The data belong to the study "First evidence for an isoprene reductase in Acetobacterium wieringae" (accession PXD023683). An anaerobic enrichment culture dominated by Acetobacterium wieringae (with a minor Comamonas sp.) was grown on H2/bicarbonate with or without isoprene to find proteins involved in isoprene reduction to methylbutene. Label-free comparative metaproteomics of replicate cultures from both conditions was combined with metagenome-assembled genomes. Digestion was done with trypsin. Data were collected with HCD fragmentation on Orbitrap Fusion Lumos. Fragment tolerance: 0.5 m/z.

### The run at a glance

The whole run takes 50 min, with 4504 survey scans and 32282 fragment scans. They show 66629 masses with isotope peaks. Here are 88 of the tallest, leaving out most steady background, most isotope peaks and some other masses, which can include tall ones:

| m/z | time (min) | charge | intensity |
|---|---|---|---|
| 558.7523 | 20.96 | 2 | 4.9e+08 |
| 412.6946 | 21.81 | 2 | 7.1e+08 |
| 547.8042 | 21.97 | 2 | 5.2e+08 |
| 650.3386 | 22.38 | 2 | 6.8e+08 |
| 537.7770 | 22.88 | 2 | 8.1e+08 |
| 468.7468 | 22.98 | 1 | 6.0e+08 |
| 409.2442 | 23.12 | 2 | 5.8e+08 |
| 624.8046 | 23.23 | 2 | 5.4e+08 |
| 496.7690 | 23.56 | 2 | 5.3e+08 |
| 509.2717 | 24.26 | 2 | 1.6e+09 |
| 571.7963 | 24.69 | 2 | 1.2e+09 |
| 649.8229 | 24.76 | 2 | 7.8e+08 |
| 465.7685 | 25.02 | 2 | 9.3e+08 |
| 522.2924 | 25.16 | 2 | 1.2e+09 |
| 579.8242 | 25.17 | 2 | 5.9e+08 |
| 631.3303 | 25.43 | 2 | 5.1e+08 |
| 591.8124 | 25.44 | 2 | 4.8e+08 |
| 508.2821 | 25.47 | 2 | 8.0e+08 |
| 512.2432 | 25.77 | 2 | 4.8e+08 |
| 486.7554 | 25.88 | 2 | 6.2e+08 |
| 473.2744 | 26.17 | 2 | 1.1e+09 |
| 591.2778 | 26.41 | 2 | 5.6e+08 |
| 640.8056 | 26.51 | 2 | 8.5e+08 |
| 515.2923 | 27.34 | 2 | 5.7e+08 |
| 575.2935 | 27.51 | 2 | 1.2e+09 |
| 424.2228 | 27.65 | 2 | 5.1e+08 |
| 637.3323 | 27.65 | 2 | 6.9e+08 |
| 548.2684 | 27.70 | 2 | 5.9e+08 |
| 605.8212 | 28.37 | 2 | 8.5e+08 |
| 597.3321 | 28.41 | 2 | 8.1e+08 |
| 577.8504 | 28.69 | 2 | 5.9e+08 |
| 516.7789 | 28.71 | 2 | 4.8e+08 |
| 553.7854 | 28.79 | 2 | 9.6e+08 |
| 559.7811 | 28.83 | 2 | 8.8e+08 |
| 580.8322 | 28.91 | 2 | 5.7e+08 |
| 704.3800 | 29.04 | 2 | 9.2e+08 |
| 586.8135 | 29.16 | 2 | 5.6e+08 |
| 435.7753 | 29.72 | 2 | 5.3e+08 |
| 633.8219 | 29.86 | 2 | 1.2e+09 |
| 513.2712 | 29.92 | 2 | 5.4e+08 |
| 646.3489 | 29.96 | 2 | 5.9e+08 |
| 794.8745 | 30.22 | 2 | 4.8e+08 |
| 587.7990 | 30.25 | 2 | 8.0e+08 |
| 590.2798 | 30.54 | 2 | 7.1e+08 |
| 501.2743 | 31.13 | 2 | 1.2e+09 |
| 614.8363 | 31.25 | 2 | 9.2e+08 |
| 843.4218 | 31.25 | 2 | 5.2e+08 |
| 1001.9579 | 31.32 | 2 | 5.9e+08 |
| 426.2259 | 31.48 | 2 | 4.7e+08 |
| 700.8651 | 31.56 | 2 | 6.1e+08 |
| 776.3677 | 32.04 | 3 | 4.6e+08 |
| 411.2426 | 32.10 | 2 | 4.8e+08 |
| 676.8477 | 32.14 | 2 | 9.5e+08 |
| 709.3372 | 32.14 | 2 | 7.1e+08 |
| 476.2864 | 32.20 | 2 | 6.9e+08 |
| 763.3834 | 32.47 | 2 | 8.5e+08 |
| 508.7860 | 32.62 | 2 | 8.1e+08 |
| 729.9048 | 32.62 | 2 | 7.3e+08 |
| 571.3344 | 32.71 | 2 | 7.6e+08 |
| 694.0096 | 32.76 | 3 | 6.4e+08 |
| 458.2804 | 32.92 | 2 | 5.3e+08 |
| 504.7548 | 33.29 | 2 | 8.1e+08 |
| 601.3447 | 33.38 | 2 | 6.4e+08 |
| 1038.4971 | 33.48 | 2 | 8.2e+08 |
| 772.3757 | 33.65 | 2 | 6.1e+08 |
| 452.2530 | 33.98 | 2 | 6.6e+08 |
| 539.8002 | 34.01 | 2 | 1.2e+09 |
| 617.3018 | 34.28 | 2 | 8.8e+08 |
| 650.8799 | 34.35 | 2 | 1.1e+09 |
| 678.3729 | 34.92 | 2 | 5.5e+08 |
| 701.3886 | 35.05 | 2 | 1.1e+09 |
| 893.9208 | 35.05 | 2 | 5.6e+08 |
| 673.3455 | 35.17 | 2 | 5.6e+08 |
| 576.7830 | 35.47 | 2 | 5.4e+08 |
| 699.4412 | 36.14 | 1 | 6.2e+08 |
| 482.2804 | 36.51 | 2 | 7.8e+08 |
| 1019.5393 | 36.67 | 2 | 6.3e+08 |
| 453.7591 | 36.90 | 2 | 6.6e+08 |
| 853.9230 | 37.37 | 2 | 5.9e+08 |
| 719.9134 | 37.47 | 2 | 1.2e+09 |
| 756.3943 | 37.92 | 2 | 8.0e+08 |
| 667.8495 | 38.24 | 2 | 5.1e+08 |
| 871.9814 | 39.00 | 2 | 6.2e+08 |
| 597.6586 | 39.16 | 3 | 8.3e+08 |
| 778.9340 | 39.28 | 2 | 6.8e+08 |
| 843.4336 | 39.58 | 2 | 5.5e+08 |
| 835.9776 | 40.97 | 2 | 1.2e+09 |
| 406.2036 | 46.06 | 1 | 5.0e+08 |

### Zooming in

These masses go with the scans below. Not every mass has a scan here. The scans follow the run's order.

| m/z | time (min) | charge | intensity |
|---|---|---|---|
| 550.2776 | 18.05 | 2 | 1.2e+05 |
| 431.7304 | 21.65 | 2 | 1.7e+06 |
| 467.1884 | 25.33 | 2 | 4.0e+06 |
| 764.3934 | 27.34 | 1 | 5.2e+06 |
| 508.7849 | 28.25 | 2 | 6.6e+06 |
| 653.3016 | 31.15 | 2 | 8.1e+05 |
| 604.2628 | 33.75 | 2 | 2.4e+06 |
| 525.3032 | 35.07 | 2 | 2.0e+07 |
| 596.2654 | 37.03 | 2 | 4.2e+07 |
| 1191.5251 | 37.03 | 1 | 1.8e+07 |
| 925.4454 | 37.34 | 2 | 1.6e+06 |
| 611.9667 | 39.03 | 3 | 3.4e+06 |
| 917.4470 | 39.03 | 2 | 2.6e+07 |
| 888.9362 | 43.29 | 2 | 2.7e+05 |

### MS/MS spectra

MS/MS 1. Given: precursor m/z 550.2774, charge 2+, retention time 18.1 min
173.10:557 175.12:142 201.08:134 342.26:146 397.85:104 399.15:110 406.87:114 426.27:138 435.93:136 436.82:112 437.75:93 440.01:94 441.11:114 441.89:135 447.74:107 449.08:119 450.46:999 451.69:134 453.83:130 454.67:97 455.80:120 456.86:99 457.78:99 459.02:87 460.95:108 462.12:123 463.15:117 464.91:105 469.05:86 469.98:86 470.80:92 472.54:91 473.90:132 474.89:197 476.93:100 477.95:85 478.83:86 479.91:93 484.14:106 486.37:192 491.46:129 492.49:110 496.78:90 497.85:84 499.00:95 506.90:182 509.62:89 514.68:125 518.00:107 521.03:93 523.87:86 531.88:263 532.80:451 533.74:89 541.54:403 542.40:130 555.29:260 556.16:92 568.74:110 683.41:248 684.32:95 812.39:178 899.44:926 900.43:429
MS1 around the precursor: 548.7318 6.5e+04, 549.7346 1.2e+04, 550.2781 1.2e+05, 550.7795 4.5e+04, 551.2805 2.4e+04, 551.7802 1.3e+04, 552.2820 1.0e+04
Best match: SISEKENHR
Chance of being right: 99%
What each peak is: a2 at 173.10 | y1 at 175.12 | b2 at 201.08 | y5++ at 342.26 | b4-H2O at 399.15 | y6++ at 406.87 | y3 at 426.27 | y7++ at 450.46 | y8++ at 506.90 | precursor-H2O++ at 541.54 | y4 at 555.29 | y4 M+1 at 556.16 | y5 at 683.41 | y5 M+1 at 684.32 | y6 at 812.39 | y7 at 899.44 | y7 M+1 at 900.43

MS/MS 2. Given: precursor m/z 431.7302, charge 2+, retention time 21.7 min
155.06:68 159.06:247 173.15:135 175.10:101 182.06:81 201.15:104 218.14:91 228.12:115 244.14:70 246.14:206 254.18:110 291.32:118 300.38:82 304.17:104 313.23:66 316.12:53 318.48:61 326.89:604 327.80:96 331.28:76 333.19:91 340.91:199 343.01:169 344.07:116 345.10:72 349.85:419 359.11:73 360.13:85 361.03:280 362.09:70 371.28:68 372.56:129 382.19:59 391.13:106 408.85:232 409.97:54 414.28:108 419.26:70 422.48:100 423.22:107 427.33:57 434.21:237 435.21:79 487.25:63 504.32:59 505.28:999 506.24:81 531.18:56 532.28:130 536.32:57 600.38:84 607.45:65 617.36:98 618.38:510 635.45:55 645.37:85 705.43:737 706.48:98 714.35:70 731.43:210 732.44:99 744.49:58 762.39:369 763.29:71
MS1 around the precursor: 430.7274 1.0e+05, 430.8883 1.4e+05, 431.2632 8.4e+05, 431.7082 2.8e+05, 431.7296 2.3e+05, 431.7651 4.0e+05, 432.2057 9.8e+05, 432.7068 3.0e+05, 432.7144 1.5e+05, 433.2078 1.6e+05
Best match: RAEPYAR
Chance of being right: 70%
What each peak is: y1 at 175.10 | b2 at 228.12 | y2 at 246.14 | y3-H2O at 391.13 | b5 at 617.36 | y5 at 635.45

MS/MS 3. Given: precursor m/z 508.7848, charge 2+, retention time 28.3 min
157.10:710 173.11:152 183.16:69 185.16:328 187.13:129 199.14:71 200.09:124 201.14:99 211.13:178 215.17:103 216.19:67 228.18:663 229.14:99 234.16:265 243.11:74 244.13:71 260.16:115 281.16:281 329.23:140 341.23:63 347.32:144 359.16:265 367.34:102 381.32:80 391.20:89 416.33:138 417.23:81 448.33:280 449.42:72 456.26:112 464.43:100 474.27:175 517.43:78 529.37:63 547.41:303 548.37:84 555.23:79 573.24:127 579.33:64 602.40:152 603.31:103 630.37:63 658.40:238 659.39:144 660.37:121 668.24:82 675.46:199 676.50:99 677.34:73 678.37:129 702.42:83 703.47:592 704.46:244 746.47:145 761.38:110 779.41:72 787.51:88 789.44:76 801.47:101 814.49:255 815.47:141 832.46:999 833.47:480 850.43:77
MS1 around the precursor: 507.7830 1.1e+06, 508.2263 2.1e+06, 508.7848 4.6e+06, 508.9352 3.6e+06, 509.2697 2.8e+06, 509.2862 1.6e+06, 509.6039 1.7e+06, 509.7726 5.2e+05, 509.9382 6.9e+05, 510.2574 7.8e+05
Best match: ALETQDVIK
Chance of being right: 95%
What each peak is: a2 at 157.10 | b2 at 185.16 | y2-NH3 at 243.11 | y2 at 260.16 | y3-H2O at 341.23 | y3 at 359.16 | y4-H2O at 456.26 | y4 at 474.27 | y5 at 602.40 | a6 at 630.37 | b6 at 658.40 | y6 at 703.47 | y6 M+1 at 704.46 | y7-H2O at 814.49 | y7 at 832.46 | y7 M+1 at 833.47

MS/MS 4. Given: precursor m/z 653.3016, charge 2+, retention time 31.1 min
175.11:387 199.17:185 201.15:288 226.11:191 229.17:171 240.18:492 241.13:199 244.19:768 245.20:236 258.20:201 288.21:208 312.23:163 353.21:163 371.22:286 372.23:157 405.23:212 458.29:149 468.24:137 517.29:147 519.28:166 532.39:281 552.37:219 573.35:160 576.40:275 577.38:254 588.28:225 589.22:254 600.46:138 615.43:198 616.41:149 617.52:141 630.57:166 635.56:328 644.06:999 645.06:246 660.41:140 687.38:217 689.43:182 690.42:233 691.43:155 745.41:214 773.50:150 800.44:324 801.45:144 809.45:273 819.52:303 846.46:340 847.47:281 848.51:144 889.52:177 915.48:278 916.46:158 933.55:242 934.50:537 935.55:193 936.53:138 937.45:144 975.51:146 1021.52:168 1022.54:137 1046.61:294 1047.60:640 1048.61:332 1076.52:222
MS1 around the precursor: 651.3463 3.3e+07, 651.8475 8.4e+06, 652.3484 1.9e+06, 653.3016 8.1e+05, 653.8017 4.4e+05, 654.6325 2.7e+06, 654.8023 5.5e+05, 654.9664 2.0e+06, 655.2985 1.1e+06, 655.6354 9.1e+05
Best match: GADFDLNNFHR
Chance of being right: 99%
What each peak is: y1 at 175.11 | b3-H2O at 226.11 | b3 at 244.19 | y2 at 312.23 | y7++ at 458.29 | y4 at 573.35 | precursor-H2O++ at 644.06 | y5 at 687.38 | y6 at 800.44 | y6 M+1 at 801.45 | y7 at 915.48 | y7 M+1 at 916.46

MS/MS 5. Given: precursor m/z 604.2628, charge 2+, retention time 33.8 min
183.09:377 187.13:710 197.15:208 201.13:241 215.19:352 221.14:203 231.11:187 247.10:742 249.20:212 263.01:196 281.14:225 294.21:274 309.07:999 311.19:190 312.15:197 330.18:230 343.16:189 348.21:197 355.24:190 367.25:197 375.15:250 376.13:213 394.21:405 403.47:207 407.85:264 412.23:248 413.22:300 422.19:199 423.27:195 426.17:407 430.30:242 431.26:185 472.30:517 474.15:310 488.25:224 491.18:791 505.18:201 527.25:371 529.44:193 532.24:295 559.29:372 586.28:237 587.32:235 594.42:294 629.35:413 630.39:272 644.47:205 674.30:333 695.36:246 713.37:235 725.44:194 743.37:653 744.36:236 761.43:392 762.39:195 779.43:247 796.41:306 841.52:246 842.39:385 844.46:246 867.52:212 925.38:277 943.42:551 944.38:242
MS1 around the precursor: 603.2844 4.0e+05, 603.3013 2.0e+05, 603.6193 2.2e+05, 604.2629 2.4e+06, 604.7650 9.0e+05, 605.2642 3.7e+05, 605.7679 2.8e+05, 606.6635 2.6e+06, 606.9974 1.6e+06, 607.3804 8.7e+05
Best match: FTYM[+15.9949]DSVTID
Chance of being right: 99%
What each peak is: a2 at 221.14 | b2-H2O at 231.11 | y2 at 247.10 | b2 at 249.20 | y3-H2O at 330.18 | y3 at 348.21 | b3-H2O at 394.21 | b3 at 412.23 | b4 at 559.29 | b5 at 674.30 | b6-H2O at 743.37 | b6-H2O M+1 at 744.36 | b6 at 761.43 | b6 M+1 at 762.39 | y7 at 796.41 | b7-H2O at 842.39 | b8-H2O at 943.42 | b8-H2O M+1 at 944.38

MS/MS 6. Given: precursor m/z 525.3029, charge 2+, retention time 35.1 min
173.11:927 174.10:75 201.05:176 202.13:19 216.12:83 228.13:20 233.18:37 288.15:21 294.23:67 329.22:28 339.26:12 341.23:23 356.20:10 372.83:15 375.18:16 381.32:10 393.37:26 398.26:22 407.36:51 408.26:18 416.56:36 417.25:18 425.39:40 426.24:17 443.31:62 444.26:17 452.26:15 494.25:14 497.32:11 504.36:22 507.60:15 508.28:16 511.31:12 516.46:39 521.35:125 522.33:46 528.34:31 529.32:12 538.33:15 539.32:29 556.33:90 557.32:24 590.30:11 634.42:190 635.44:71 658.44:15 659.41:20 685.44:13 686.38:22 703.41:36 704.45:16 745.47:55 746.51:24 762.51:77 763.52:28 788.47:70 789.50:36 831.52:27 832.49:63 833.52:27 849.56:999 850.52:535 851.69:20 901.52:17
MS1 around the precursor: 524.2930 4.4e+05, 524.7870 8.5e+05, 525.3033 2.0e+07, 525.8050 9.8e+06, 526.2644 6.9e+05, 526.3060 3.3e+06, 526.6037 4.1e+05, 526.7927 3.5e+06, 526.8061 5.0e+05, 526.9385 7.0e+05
Best match: SISQINLFK
Chance of being right: 99%
What each peak is: a2 at 173.11 | b2 at 201.05 | b3 at 288.15 | y2 at 294.23 | b4-H2O at 398.26 | y3 at 407.36 | y3 M+1 at 408.26 | y7++ at 425.39 | y4-NH3 at 504.36 | precursor-H2O++ at 516.46 | y4 at 521.35 | y4 M+1 at 522.33 | y5 at 634.42 | y5 M+1 at 635.44 | y6-NH3 at 745.47 | y6-NH3 M+1 at 746.51 | y6 at 762.51 | y6 M+1 at 763.52 | y7-H2O at 831.52 | y7-NH3 at 832.49 | y7-NH3 M+1 at 833.52 | y7 at 849.56 | y7 M+1 at 850.52

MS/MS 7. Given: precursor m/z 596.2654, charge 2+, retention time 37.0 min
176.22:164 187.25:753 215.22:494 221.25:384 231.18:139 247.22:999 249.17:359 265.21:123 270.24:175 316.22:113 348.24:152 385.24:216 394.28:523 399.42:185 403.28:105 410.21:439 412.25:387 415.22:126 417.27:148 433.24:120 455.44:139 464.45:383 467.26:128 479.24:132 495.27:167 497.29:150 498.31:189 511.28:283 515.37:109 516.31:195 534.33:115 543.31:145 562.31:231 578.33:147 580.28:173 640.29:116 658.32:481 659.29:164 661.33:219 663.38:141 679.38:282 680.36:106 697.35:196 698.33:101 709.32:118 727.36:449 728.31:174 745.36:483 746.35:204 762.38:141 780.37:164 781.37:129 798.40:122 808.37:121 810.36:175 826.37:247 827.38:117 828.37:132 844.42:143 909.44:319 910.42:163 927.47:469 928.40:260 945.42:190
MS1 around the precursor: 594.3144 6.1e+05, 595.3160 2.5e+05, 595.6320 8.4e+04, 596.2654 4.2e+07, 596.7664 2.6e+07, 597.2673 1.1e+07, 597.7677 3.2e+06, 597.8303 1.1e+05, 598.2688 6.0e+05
Compared with scan 5, this peptide measures about 15.99 Da lighter. Shared peaks include scan 5's b2, b3, y2 and y3. Shifted by that mass: scan 5's b4 to 543.31, b5 to 658.32, b6 to 745.36, y7 to 780.37.
Best match: FTYMDSVTID
Chance of being right: 99%
What each peak is: a2 at 221.25 | b2-H2O at 231.18 | y2 at 247.22 | b2 at 249.17 | y3 at 348.24 | b3-H2O at 394.28 | b3 at 412.25 | a4 at 515.37 | y5-H2O at 516.31 | y5 at 534.33 | b4 at 543.31 | b5-H2O at 640.29 | b5 at 658.32 | b5 M+1 at 659.29 | b6-H2O at 727.36 | b6-H2O M+1 at 728.31 | b6 at 745.36 | b6 M+1 at 746.35 | y7-H2O at 762.38 | y7 at 780.37 | b7-H2O at 826.37 | b7-H2O M+1 at 827.38 | b7 at 844.42 | b8-H2O at 927.47 | b8-H2O M+1 at 928.40 | b8 at 945.42

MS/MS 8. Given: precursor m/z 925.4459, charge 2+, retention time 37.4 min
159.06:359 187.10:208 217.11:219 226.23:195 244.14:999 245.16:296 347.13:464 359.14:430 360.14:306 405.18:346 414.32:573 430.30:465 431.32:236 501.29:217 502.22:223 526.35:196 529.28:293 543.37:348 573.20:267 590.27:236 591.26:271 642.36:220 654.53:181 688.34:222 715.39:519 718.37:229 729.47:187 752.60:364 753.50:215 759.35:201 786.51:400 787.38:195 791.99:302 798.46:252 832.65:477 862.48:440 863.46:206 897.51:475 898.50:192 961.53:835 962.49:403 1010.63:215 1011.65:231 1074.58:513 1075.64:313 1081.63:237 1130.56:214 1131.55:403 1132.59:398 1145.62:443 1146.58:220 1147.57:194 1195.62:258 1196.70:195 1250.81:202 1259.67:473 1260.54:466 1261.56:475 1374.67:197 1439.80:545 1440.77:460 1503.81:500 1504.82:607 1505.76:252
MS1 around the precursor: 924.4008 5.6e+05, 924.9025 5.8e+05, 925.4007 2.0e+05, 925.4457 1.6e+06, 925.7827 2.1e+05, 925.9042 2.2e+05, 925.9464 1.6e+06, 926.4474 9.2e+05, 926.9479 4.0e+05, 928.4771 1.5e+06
Best match: SVC[+57.0215]PFNAIVM[+15.9949]GEDGLPK
Chance of being right: 99%
What each peak is: a2 at 159.06 | b2 at 187.10 | y2-H2O at 226.23 | y2 at 244.14 | b3 at 347.13 | y4 at 414.32 | y5 at 529.28 | b5-H2O or y11++ at 573.20 | b5 at 591.26 | b6-NH3 at 688.34 | y7 at 715.39 | y14++ at 752.60 | b7-NH3 at 759.35 | y15++ at 832.65 | y8 at 862.48 | y8 M+1 at 863.46 | y9 at 961.53 | y9 M+1 at 962.49 | y10 at 1074.58 | y10 M+1 at 1075.64 | y11 at 1145.62 | y11 M+1 at 1146.58 | y12 at 1259.67 | y12 M+1 at 1260.54 | y14 at 1503.81

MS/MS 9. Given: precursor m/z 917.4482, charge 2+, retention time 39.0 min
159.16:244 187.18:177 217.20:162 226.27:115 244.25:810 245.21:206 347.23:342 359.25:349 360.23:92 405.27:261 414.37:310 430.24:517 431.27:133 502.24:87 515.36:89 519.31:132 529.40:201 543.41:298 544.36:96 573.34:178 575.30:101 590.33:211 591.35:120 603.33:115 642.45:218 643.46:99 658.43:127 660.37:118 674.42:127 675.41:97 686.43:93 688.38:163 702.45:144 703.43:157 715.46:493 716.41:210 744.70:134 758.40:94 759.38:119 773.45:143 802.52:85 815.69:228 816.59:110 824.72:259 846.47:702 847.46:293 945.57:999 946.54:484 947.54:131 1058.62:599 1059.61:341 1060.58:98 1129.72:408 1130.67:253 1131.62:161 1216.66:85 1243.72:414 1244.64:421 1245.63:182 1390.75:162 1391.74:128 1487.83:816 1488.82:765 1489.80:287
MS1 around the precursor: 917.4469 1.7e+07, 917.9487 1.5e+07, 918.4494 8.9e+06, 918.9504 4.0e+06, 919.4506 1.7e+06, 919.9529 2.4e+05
Compared with scan 8, the neutral mass is about 16.00 Da lighter. The peaks in common include scan 8's b2, b3, b5, y2, y4, y5 and y7. Shifted by that mass: that scan's y8 to 846.47, y9 to 945.57, y10 to 1058.62, y11 to 1129.72, y12 to 1243.72.
Best match: SVC[+57.0215]PFNAIVMGEDGLPK
Chance of being right: 99%
What each peak is: a2 at 159.16 | b2 at 187.18 | y2-H2O at 226.27 | y2 at 244.25 | b3 at 347.23 | y4 at 414.37 | y5 at 529.40 | b5-H2O at 573.34 | b5 at 591.35 | y6 at 658.43 | b6-NH3 at 688.38 | y7 at 715.46 | y7 M+1 at 716.41 | y14++ at 744.70 | b7-H2O at 758.40 | b7-NH3 at 759.38 | y15++ at 824.72 | y8 at 846.47 | y8 M+1 at 847.46 | y9 at 945.57 | y9 M+1 at 946.54 | y10 at 1058.62 | y10 M+1 at 1059.61 | y11 at 1129.72 | y11 M+1 at 1130.67 | y12 at 1243.72 | y13 at 1390.75 | y13 M+1 at 1391.74 | y14 at 1487.83 | y14 M+1 at 1488.82

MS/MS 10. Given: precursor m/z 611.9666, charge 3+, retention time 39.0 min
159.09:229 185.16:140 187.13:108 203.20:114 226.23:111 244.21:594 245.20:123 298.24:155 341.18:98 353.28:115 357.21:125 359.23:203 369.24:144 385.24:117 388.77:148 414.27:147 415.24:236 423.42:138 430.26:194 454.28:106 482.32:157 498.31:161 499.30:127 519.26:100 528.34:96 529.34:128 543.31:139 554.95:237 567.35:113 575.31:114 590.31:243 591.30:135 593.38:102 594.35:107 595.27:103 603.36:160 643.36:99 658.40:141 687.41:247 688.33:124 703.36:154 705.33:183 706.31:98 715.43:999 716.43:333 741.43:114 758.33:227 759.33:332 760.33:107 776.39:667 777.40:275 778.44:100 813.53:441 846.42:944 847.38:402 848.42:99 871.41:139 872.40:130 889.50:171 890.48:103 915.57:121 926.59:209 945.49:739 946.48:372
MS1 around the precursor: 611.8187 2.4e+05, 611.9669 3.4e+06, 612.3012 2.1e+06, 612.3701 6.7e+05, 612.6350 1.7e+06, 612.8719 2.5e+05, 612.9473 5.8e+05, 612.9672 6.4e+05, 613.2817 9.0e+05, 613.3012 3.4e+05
The same neutral mass as scan 9, at another charge and at about the same time. The peaks in common include that scan's b2, y2, y4, y5, y6, y7, y8 and y9.
Best match: SVC[+57.0215]PFNAIVMGEDGLPK
Chance of being right: 99%
What each peak is: b2 at 187.13 | y2-H2O at 226.23 | y2 at 244.21 | y3 at 357.21 | y4 at 414.27 | y5 at 529.34 | y6 at 658.40 | b6 at 705.33 | b6 M+1 at 706.31 | y7 at 715.43 | y7 M+1 at 716.43 | b7-H2O at 758.33 | b7-NH3 at 759.33 | b7-NH3 M+1 at 760.33 | b7 at 776.39 | b7 M+1 at 777.40 | y8 at 846.42 | y8 M+1 at 847.38 | b8-H2O at 871.41 | b8 at 889.50 | b8 M+1 at 890.48 | y9 at 945.49 | y9 M+1 at 946.48

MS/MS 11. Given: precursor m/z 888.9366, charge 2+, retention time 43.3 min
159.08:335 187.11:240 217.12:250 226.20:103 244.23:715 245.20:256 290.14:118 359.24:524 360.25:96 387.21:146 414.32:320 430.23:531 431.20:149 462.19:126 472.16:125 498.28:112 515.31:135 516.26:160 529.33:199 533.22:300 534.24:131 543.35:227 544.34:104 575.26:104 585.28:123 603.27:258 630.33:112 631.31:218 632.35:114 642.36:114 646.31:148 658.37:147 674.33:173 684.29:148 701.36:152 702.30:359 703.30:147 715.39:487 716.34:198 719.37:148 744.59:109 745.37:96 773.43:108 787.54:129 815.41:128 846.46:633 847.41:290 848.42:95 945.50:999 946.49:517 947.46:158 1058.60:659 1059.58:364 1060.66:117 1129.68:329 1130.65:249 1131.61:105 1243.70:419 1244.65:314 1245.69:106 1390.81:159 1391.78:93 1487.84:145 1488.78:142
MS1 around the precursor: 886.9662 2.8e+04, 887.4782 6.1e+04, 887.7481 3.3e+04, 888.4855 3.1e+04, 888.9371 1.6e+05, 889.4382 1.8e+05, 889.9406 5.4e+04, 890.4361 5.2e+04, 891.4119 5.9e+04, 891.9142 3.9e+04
Relative to scan 10, this peptide measures about 57.02 Da lighter. Shared peaks include that scan's b2, y2, y4, y5, y6, y7, y8 and y9. Shifted by that mass: scan 10's b7 to 719.37.
Best match: SVCPFNAIVMGEDGLPK
Chance of being right: 99%
What each peak is: a2 at 159.08 | b2 at 187.11 | y2-H2O at 226.20 | y2 at 244.23 | b3 at 290.14 | a4 at 359.24 | b4 at 387.21 | y4 at 414.32 | b5-H2O at 516.26 | y5 at 529.33 | b5 at 534.24 | b6-H2O at 630.33 | b6-NH3 at 631.31 | b6-NH3 M+1 at 632.35 | y6 at 658.37 | b7-H2O at 701.36 | b7-NH3 at 702.30 | b7-NH3 M+1 at 703.30 | y7 at 715.39 | y7 M+1 at 716.34 | b7 at 719.37 | y14++ at 744.59 | b8-NH3 at 815.41 | y8 at 846.46 | y8 M+1 at 847.41 | y9 at 945.50 | y9 M+1 at 946.49 | y10 at 1058.60 | y10 M+1 at 1059.58 | y11 at 1129.68 | y11 M+1 at 1130.65 | y12 at 1243.70 | y12 M+1 at 1244.65 | y13 at 1390.81 | y13 M+1 at 1391.78 | y14 at 1487.84 | y14 M+1 at 1488.78

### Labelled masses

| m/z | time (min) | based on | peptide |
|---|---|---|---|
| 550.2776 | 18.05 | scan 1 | SISEKENHR |
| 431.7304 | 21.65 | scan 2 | RAEPYAR (uncertain) |
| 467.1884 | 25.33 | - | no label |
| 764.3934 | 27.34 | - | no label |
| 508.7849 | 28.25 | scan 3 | ALETQDVIK |
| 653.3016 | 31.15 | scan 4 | GADFDLNNFHR |
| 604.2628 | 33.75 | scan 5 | FTYM[+15.9949]DSVTID |
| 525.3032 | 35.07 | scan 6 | SISQINLFK |
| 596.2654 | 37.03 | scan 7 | FTYMDSVTID |
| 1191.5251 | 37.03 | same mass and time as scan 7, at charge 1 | FTYMDSVTID |
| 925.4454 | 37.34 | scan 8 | SVC[+57.0215]PFNAIVM[+15.9949]GEDGLPK |
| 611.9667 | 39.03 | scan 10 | SVC[+57.0215]PFNAIVMGEDGLPK |
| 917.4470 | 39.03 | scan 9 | SVC[+57.0215]PFNAIVMGEDGLPK |
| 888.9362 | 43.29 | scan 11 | SVCPFNAIVMGEDGLPK |